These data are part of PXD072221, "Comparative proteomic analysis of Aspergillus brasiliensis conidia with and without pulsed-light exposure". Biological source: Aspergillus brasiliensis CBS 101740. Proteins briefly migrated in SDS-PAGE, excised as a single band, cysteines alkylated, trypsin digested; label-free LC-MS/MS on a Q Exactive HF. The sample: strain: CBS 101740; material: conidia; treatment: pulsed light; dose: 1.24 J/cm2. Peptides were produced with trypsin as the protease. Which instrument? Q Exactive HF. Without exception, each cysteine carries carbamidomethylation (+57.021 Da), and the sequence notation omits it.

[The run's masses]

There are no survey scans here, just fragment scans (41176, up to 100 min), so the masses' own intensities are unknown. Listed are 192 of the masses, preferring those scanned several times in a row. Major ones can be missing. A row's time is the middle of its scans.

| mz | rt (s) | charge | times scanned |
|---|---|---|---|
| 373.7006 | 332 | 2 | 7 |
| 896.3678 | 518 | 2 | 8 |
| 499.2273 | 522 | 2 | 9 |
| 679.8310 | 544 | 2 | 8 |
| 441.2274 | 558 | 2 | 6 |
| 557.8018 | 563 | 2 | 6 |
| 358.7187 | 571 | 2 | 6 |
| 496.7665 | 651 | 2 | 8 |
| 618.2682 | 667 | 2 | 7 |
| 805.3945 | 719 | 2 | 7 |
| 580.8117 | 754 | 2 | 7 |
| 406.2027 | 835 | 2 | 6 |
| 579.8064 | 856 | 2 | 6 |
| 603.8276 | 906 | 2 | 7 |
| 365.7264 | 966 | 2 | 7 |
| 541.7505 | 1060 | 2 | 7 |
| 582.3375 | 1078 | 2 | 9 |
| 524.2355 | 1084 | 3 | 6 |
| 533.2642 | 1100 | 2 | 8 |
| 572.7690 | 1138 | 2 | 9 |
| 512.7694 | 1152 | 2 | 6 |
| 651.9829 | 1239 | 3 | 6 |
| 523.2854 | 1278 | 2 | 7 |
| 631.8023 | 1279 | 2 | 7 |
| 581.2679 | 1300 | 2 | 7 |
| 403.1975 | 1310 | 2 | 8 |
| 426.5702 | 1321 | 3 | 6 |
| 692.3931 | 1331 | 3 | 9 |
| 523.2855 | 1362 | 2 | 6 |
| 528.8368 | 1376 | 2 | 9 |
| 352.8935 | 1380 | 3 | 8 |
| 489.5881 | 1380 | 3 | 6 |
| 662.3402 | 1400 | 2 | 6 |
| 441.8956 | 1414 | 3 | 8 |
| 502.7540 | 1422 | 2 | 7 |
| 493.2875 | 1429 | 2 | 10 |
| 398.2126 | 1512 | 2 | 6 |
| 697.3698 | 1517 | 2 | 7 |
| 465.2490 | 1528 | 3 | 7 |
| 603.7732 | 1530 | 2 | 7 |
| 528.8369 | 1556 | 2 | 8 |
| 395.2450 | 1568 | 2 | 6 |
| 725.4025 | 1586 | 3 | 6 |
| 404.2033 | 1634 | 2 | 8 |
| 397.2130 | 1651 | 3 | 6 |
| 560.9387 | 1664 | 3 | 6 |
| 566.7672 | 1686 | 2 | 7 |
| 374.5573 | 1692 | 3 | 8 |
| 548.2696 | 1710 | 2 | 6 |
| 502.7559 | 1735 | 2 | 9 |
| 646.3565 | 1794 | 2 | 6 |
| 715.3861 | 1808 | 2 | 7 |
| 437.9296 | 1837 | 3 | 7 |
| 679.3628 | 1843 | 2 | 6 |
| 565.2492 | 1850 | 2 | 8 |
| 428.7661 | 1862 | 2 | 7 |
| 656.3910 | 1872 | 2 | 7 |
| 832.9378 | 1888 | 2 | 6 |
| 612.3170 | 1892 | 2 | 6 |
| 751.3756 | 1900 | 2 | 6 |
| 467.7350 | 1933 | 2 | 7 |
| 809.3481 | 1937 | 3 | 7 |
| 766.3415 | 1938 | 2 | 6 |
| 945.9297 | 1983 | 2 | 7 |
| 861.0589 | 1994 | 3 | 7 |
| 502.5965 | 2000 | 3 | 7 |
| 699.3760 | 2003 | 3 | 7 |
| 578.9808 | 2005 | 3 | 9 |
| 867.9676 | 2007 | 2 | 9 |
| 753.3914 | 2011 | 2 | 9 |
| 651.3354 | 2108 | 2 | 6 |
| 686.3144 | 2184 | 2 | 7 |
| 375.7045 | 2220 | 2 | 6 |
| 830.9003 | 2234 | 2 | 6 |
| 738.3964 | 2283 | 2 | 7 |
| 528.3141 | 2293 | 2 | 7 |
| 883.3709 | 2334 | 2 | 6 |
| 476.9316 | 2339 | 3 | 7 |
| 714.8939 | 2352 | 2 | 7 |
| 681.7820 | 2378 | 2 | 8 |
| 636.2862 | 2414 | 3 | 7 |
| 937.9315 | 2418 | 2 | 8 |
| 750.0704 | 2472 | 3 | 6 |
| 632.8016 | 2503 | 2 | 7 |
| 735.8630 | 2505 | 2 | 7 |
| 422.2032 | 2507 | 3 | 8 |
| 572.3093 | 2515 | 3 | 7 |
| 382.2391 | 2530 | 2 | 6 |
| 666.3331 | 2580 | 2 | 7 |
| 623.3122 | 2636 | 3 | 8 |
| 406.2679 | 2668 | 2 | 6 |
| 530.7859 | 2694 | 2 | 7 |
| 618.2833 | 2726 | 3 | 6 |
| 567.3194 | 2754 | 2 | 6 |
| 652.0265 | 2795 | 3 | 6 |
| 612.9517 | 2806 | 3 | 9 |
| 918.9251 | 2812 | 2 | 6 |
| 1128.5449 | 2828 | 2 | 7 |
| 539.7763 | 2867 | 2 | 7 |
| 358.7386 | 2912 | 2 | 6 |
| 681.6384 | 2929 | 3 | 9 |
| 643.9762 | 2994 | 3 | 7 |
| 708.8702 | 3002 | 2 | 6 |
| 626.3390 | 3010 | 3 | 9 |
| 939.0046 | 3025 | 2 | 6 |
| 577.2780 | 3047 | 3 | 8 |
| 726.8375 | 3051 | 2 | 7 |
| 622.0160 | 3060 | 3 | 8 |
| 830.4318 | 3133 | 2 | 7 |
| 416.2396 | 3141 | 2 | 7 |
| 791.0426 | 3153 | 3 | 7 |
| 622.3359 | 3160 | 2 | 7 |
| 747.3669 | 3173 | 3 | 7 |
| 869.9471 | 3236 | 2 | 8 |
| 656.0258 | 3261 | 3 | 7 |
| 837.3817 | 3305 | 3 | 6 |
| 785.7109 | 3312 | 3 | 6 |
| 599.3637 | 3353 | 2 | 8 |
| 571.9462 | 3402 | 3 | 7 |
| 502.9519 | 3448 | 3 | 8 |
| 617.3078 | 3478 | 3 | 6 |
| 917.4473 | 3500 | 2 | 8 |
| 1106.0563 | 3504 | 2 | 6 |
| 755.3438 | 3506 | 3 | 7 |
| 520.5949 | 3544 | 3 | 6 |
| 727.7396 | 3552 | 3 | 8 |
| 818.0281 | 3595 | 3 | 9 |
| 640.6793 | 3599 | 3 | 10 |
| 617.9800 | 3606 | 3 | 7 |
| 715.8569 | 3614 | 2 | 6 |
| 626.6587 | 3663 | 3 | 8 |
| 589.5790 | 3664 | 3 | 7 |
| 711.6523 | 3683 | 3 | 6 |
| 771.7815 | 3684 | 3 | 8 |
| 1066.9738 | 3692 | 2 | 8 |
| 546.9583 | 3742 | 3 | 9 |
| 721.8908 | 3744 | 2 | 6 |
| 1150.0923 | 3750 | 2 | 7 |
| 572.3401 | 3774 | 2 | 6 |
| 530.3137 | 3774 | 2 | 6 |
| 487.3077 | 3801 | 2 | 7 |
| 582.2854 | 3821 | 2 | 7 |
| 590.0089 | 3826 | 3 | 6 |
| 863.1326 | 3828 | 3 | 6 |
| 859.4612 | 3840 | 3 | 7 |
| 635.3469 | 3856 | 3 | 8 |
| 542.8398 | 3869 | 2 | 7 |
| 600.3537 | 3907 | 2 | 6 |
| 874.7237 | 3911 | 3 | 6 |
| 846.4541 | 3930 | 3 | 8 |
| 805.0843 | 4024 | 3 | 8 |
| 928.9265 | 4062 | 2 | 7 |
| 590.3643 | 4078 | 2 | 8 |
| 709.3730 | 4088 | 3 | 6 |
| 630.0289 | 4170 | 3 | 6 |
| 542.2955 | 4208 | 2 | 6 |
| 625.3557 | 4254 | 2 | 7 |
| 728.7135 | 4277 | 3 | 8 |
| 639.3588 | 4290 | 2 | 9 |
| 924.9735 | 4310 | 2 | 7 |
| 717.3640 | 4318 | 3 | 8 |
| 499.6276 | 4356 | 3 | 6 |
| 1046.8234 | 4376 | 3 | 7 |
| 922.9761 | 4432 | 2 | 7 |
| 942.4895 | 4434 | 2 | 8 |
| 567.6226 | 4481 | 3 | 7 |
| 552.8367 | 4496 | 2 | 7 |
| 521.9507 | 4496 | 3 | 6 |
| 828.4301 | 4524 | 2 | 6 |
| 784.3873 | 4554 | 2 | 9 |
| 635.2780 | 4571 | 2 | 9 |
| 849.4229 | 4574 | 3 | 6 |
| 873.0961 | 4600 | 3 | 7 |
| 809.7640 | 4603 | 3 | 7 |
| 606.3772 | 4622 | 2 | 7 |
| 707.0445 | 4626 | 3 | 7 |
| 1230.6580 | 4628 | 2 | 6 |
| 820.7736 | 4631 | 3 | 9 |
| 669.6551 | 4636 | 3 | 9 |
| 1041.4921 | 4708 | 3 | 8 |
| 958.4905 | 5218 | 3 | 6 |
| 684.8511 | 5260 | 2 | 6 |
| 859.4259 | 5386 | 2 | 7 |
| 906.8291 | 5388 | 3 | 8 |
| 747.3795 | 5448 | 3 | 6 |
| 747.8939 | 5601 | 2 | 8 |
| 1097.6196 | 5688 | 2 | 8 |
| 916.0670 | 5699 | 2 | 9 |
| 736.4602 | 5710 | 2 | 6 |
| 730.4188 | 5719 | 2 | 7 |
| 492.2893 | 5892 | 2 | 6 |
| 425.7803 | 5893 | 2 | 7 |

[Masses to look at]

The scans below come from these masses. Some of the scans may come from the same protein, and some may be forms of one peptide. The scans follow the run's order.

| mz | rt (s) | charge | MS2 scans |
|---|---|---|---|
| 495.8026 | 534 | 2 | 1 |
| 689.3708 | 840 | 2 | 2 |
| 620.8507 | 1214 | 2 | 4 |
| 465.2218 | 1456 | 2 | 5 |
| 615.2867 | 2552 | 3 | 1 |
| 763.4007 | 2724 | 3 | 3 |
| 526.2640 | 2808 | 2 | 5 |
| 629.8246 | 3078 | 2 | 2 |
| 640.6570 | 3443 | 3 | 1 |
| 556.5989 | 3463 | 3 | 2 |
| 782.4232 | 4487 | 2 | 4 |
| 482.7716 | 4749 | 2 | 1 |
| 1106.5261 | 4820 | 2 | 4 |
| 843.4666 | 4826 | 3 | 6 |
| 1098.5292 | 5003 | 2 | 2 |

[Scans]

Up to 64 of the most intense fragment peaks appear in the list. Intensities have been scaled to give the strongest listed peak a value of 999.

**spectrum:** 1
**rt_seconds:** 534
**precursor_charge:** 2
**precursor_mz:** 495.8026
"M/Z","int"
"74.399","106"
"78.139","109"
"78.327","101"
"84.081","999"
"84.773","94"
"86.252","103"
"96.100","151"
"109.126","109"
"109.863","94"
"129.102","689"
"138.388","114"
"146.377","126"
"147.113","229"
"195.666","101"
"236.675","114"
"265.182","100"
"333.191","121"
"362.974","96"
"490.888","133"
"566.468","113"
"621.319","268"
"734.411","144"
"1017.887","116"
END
Peak identities: {"147.11": "y1", "621.32": "y5", "734.41": "y6", "129.10": "y1-18", "84.08": "K-17 immonium"}
Suggested sequence: KKLPEFTK
Assignment confidence: 85%
Source protein: BSD domain-containing protein (ASPBRDRAFT_278438, A0A1L9UCQ2)

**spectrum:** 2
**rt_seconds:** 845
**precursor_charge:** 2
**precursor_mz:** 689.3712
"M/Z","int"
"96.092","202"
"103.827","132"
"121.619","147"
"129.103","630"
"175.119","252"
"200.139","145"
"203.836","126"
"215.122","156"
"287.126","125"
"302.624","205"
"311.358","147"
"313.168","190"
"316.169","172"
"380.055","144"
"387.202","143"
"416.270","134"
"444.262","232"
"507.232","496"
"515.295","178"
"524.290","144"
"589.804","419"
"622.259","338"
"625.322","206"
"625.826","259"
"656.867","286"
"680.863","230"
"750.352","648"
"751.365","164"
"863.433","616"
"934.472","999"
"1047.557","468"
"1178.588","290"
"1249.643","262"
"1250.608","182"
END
Peak identities: none
Suggested sequence: no confident match

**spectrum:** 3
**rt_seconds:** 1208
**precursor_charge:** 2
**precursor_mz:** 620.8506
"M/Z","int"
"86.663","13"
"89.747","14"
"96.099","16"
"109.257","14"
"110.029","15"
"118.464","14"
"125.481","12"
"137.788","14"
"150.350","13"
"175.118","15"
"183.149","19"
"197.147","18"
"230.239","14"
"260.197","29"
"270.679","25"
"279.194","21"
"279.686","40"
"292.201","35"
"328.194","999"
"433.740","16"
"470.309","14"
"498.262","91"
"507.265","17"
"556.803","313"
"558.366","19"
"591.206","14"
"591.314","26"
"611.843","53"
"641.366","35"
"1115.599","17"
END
Peak identities: none
Suggested sequence: not identified

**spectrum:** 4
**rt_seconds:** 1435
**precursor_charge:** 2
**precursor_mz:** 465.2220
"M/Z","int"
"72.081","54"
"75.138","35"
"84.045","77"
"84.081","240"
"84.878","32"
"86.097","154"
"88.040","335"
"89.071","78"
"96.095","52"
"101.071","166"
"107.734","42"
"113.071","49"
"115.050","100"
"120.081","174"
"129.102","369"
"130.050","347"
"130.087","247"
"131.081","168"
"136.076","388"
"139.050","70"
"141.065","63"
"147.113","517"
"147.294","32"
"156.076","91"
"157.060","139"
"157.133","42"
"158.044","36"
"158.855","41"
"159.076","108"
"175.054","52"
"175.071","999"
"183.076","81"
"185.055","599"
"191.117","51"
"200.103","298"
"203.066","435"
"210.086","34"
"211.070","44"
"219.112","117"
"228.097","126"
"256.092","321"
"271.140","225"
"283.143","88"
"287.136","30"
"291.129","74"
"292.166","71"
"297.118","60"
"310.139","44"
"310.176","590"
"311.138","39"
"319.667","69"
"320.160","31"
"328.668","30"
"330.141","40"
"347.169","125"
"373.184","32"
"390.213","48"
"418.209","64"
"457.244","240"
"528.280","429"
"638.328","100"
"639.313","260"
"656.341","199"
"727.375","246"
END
Peak identities: {"147.11": "y1", "310.18": "y2", "457.24": "y3", "528.28": "y4", "656.34": "y5", "727.38": "y6", "203.07": "b2", "129.10": "y1-18", "130.09": "y1-17", "292.17": "y2-18", "639.31": "y5-17", "320.16": "y5-17^2", "185.06": "b2-18", "256.09": "b3-18", "88.04": "a1", "175.07": "a2", "131.08": "int SA-28", "141.07": "int SA-18", "159.08": "int SA", "191.12": "int AF-28", "200.10": "int AQ", "219.11": "int AF", "271.14": "int AQA", "283.14": "int FY-28", "287.14": "int SAQ", "311.14": "int FY", "347.17": "int QAF", "418.21": "int AQAF", "84.05": "Q-17 immonium", "84.08": "K-17 immonium", "101.07": "Q immonium", "120.08": "F immonium", "136.08": "Y immonium"}
Suggested sequence: DSAQAFYK
Assignment confidence: 99%
Source protein: Peptidase metallopeptidase domain-containing protein (ASPBRDRAFT_36076, A0A1L9UZ32)

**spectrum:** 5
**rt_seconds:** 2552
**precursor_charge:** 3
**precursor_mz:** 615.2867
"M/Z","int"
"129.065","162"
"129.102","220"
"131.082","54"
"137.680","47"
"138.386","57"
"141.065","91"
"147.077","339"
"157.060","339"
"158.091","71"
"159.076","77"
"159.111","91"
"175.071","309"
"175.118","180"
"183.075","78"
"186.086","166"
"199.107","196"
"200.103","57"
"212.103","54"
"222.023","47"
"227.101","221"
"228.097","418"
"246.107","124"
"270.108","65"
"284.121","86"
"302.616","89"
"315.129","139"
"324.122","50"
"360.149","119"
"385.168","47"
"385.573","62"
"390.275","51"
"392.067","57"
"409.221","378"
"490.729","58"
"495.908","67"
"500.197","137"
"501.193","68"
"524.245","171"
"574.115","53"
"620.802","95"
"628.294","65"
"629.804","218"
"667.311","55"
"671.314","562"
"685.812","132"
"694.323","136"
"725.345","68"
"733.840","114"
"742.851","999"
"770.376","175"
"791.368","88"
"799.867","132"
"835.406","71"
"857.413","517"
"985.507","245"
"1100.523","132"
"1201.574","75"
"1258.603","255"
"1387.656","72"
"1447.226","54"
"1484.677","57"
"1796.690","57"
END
Peak identities: {"175.12": "y1", "409.22": "y3", "524.25": "y4", "671.31": "y5", "770.38": "y6", "857.41": "y7", "985.51": "y8", "1100.52": "y9", "1201.57": "y10", "1258.60": "y11", "629.80": "y11^2", "1387.66": "y12", "694.32": "y12^2", "1484.68": "y13", "742.85": "y13^2", "799.87": "y14^2", "835.41": "y15^2", "175.07": "b2", "246.11": "b3", "360.15": "b4", "158.09": "y1-17", "620.80": "y11-18^2", "685.81": "y12-17^2", "733.84": "y13-18^2", "791.37": "y14-17^2", "157.06": "b2-18", "228.10": "b3-18", "147.08": "a2", "131.08": "int SA-28", "141.07": "int SA-18", "159.08": "int SA", "186.09": "int AN", "199.11": "int PE-28", "212.10": "int NP", "227.10": "int PE", "284.12": "int PEG", "385.17": "int PEGT", "500.20": "int PEGTD", "628.29": "int PEGTDK"}
Suggested sequence: SSANPEGTDKSVFDSFR
Assignment confidence: 99%
Source protein: AB hydrolase-1 domain-containing protein (ASPBRDRAFT_49006, A0A1L9U3X5)

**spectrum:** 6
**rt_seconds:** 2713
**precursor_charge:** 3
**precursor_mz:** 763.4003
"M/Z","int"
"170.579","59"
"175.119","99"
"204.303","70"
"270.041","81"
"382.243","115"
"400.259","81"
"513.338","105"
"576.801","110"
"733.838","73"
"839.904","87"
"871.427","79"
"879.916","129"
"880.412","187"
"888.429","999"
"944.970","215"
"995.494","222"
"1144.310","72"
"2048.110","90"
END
Peak identities: {"175.12": "y1", "839.90": "y14^2", "888.43": "y15^2", "944.97": "y16^2", "995.49": "y17^2", "400.26": "b4", "513.34": "b5", "879.92": "y15-17^2", "382.24": "b4-18", "880.41": "y15-17^2+i"}
Suggested sequence: GLKTLPP(ox)ESVDSAELQEFRR
Assignment confidence: 30%
Source protein: Peptidase metallopeptidase domain-containing protein (ASPBRDRAFT_36076, A0A1L9UZ32), if the peptide is right

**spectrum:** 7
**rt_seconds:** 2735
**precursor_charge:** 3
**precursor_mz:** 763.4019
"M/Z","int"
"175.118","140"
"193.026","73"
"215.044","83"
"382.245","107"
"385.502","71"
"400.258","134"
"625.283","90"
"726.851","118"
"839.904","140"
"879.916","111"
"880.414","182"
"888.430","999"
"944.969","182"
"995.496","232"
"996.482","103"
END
Peak identities: none
Suggested sequence: unidentified

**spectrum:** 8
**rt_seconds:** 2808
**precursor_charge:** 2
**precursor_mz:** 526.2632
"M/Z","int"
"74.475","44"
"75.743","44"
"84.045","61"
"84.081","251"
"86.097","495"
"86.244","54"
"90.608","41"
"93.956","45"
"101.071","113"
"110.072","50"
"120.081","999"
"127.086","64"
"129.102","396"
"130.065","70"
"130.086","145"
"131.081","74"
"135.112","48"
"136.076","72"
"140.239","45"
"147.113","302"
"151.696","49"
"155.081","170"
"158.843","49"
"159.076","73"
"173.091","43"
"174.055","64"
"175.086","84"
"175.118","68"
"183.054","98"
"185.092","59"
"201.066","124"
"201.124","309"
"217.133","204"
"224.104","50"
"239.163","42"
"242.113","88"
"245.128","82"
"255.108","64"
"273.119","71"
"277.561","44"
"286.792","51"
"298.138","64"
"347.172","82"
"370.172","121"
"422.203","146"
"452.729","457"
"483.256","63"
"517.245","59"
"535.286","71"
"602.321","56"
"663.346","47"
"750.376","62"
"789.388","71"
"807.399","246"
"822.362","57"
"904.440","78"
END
Peak identities: {"147.11": "y1", "422.20": "y3", "535.29": "y4", "663.35": "y5", "750.38": "y6", "807.40": "y7", "452.73": "y8^2", "245.13": "b2", "129.10": "y1-18", "130.09": "y1-17", "347.17": "y2-18", "789.39": "y7-18", "217.13": "a2", "127.09": "int PG-28", "155.08": "int PG", "224.10": "int PGS-18", "242.11": "int PGS", "255.11": "int GSQ-18", "273.12": "int GSQ", "370.17": "int PGSQ", "483.26": "int PGSQL", "84.05": "Q-17 immonium", "84.08": "K-17 immonium", "86.10": "L/I immonium", "101.07": "Q immonium", "120.08": "F immonium"}
Suggested sequence: FPGSQLGW(diox)K
Assignment confidence: 90%
Source protein: Peptidase metallopeptidase domain-containing protein (ASPBRDRAFT_36076, A0A1L9UZ32)

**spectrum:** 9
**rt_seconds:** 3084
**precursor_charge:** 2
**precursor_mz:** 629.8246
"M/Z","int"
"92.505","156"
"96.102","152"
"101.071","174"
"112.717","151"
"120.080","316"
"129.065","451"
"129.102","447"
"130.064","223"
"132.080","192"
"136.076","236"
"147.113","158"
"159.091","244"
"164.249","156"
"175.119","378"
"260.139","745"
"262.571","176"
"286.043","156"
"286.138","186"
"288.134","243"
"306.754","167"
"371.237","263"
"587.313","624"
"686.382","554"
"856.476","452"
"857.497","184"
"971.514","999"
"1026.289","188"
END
Peak identities: {"175.12": "y1", "371.24": "y3", "587.31": "y5", "686.38": "y6", "971.51": "y9", "288.13": "b2", "260.14": "a2", "286.14": "int DGL", "159.09": "W immonium"}
Suggested sequence: TWDGLVSEPVR
Assignment confidence: 99%
Source protein: BSD domain-containing protein (ASPBRDRAFT_278438, A0A1L9UCQ2)

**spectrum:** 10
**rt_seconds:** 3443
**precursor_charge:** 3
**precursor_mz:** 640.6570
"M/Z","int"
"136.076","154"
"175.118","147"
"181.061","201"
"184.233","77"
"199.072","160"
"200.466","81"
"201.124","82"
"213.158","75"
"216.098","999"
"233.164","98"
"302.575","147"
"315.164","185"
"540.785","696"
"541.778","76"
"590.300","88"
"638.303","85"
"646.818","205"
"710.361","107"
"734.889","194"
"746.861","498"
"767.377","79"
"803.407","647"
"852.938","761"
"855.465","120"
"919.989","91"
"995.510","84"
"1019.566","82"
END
Peak identities: {"175.12": "y1", "710.36": "y5", "540.79": "y8^2", "646.82": "y10^2", "746.86": "y12^2", "803.41": "y13^2", "852.94": "y14^2", "216.10": "b2", "315.16": "b3", "638.30": "y10-17^2", "199.07": "b2-17", "213.16": "int VI"}
Suggested sequence: SQVIAEPDVRDTFWTR
Assignment confidence: 90%
Source protein: BSD domain-containing protein (ASPBRDRAFT_278438, A0A1L9UCQ2)

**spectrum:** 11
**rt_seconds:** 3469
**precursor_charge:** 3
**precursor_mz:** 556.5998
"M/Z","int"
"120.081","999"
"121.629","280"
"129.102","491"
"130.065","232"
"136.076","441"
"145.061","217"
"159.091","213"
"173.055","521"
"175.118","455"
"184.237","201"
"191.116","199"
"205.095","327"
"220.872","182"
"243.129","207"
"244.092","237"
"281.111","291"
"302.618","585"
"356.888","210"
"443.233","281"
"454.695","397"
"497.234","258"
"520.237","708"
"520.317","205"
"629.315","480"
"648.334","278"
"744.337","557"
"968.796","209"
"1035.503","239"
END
Peak identities: {"175.12": "y1", "443.23": "y4", "629.32": "y5", "744.34": "y6", "1035.50": "y8", "648.33": "y10^2", "173.06": "b2", "244.09": "b3", "520.24": "b9^2", "145.06": "a2", "120.08": "F immonium", "136.08": "Y immonium", "159.09": "W immonium"}
Suggested sequence: DGAELFYKDWGNPR
Assignment confidence: 99%
Source protein: AB hydrolase-1 domain-containing protein (ASPBRDRAFT_49006, A0A1L9U3X5)

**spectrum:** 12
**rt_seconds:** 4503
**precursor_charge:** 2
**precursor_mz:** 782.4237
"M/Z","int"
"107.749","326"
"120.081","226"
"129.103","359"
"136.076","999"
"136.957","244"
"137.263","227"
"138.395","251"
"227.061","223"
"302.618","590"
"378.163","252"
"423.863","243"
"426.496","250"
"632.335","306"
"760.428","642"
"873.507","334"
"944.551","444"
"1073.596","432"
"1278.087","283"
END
Peak identities: {"632.34": "y6", "760.43": "y7", "873.51": "y8", "944.55": "y9", "1073.60": "y10", "378.16": "b3", "136.08": "Y immonium"}
Suggested sequence: VDYLEALKEAVGTR
Assignment confidence: 90%
Source protein: Peptidase metallopeptidase domain-containing protein (ASPBRDRAFT_36076, A0A1L9UZ32)

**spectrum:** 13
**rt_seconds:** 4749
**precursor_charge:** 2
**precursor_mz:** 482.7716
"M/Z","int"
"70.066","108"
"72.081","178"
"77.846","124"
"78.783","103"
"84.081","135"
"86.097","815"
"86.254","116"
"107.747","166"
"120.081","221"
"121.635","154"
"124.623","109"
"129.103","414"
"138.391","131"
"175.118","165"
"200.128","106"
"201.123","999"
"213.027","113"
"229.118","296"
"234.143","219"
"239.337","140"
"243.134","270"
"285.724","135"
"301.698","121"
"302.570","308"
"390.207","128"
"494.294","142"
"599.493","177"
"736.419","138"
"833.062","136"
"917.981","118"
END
Peak identities: {"234.14": "y2", "494.29": "y4", "736.42": "y6", "229.12": "b2", "201.12": "a2", "243.13": "int LE", "84.08": "K-17 immonium", "86.10": "L/I immonium", "120.08": "F immonium"}
Suggested sequence: DLLEFIKS
Assignment confidence: 85%
Source protein: AB hydrolase-1 domain-containing protein (ASPBRDRAFT_49006, A0A1L9U3X5)

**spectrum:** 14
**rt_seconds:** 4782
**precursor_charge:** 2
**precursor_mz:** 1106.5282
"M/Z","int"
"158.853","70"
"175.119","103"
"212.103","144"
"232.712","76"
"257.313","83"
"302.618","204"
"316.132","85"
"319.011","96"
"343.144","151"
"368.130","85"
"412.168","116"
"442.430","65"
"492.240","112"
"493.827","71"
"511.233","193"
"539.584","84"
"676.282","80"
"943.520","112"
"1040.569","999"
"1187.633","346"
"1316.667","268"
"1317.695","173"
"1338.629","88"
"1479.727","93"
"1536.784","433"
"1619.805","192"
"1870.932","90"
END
Peak identities: {"175.12": "y1", "492.24": "y4", "943.52": "y8", "1040.57": "y9", "1187.63": "y10", "1316.67": "y11", "1479.73": "y12", "1536.78": "y13", "212.10": "b2", "343.14": "b3", "676.28": "b6", "1619.81": "y14-64", "412.17": "b4-18", "511.23": "b5-18", "316.13": "int PMS", "368.13": "int M(ox)GY"}
Suggested sequence: NPMSVM(ox)GYEFPPLLQTTDR
Assignment confidence: 99%
Source protein: Peptidase metallopeptidase domain-containing protein (ASPBRDRAFT_36076, A0A1L9UZ32)

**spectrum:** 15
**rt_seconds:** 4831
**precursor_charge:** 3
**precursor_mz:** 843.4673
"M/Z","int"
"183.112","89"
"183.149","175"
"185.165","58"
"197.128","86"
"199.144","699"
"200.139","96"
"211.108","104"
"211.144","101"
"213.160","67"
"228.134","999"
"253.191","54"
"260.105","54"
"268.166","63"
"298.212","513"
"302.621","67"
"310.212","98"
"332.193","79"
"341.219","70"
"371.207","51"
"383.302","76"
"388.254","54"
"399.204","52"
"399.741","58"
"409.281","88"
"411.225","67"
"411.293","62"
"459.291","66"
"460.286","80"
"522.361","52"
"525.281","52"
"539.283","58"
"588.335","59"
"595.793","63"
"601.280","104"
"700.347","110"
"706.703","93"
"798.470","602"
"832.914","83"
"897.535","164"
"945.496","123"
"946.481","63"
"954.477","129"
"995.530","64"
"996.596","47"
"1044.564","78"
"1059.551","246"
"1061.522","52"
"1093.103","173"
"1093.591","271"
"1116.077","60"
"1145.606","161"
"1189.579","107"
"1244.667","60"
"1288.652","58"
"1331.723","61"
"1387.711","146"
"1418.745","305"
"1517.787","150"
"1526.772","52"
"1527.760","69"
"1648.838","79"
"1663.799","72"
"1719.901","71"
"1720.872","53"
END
Peak identities: {"388.25": "y4", "459.29": "y5", "588.34": "y6", "798.47": "y8", "399.74": "y8^2", "897.54": "y9", "996.60": "y10", "1527.76": "y15", "832.91": "y16^2", "995.53": "y19^2", "1093.59": "y21^2", "228.13": "b2", "341.22": "b3", "211.11": "b2-17", "200.14": "a2", "310.21": "int IPV", "409.28": "int PVLV", "411.23": "int PIEA", "539.28": "int PIEAAG"}
Suggested sequence: INIPVLVLHGDDDQ(deam)VVPIEAAGLK selected as M+2
Assignment confidence: 85%
Source protein: AB hydrolase-1 domain-containing protein (ASPBRDRAFT_49006, A0A1L9U3X5)

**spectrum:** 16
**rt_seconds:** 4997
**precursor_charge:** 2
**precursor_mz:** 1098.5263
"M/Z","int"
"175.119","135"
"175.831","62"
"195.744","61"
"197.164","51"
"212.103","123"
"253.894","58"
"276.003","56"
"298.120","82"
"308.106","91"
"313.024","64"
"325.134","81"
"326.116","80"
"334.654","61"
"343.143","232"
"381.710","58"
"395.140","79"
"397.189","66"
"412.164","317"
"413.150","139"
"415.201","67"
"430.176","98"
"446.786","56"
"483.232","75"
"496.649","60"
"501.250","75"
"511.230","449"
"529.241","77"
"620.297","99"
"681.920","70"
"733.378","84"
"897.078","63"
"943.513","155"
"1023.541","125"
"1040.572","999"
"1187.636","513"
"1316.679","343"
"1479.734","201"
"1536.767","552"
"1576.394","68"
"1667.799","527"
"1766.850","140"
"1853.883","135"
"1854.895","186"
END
Relative to scan 14, this peptide measures about 16.00 Da lighter. The peaks in common include scan 14's b3, y1, y8, y9, y10, y11, y12 and y13.
Peak identities: {"175.12": "y1", "620.30": "y5", "733.38": "y6", "943.51": "y8", "1040.57": "y9", "1187.64": "y10", "1316.68": "y11", "1479.73": "y12", "1536.77": "y13", "1667.80": "y14", "1766.85": "y15", "1853.88": "y16", "212.10": "b2", "343.14": "b3", "430.18": "b4", "529.24": "b5", "1023.54": "y9-17", "325.13": "b3-18", "326.12": "b3-17", "412.16": "b4-18", "413.15": "b4-17", "511.23": "b5-18", "501.25": "a5", "415.20": "int PMSV", "1854.90": "y16+i"}
Suggested sequence: NPMSVMGYEFPPLLQTTDR
Assignment confidence: 99%
Source protein: Peptidase metallopeptidase domain-containing protein (ASPBRDRAFT_36076, A0A1L9UZ32)

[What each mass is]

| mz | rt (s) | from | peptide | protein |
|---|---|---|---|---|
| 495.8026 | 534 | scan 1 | KKLPEFTK | BSD domain-containing protein (A0A1L9UCQ2) |
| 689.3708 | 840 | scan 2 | not assigned | - |
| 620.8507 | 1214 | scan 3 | not assigned | - |
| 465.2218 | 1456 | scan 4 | DSAQAFYK | Peptidase metallopeptidase domain-containing protein (A0A1L9UZ32) |
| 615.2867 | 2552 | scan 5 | SSANPEGTDKSVFDSFR | AB hydrolase-1 domain-containing protein (A0A1L9U3X5) |
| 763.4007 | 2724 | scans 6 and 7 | GLKTLPP(ox)ESVDSAELQEFRR (only a guess) | Peptidase metallopeptidase domain-containing protein (A0A1L9UZ32), if the peptide is right |
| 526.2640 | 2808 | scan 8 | FPGSQLGW(diox)K | Peptidase metallopeptidase domain-containing protein (A0A1L9UZ32) |
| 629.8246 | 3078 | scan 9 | TWDGLVSEPVR | BSD domain-containing protein (A0A1L9UCQ2) |
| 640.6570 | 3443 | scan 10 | SQVIAEPDVRDTFWTR | BSD domain-containing protein (A0A1L9UCQ2) |
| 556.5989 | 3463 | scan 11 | DGAELFYKDWGNPR | AB hydrolase-1 domain-containing protein (A0A1L9U3X5) |
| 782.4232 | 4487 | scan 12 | VDYLEALKEAVGTR | Peptidase metallopeptidase domain-containing protein (A0A1L9UZ32) |
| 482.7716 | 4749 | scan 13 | DLLEFIKS | AB hydrolase-1 domain-containing protein (A0A1L9U3X5) |
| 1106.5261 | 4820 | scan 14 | NPMSVM(ox)GYEFPPLLQTTDR | Peptidase metallopeptidase domain-containing protein (A0A1L9UZ32) |
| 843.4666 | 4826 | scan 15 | INIPVLVLHGDDDQ(deam)VVPIEAAGLK selected as M+2 | AB hydrolase-1 domain-containing protein (A0A1L9U3X5) |
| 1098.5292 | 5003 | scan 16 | NPMSVMGYEFPPLLQTTDR | Peptidase metallopeptidase domain-containing protein (A0A1L9UZ32) |

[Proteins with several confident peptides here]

- Scans 1, 9 and 10: 3 peptides of BSD domain-containing protein (ASPBRDRAFT_278438, A0A1L9UCQ2). These scans cover residues 59-74, 160-170 and 201-208 of its 357 residues.
- Scans 4, 8, 12, 14 and 16: 4 peptides of Peptidase metallopeptidase domain-containing protein (ASPBRDRAFT_36076, A0A1L9UZ32). These scans cover residues 16-29 and 230-265 of its 284 residues. Scan 6 may belong here too.
- Scans 5, 11, 13 and 15: 4 peptides of AB hydrolase-1 domain-containing protein (ASPBRDRAFT_49006, A0A1L9U3X5). These scans cover residues 8-21, 131-147, 215-238 and 269-276 of its 276 residues.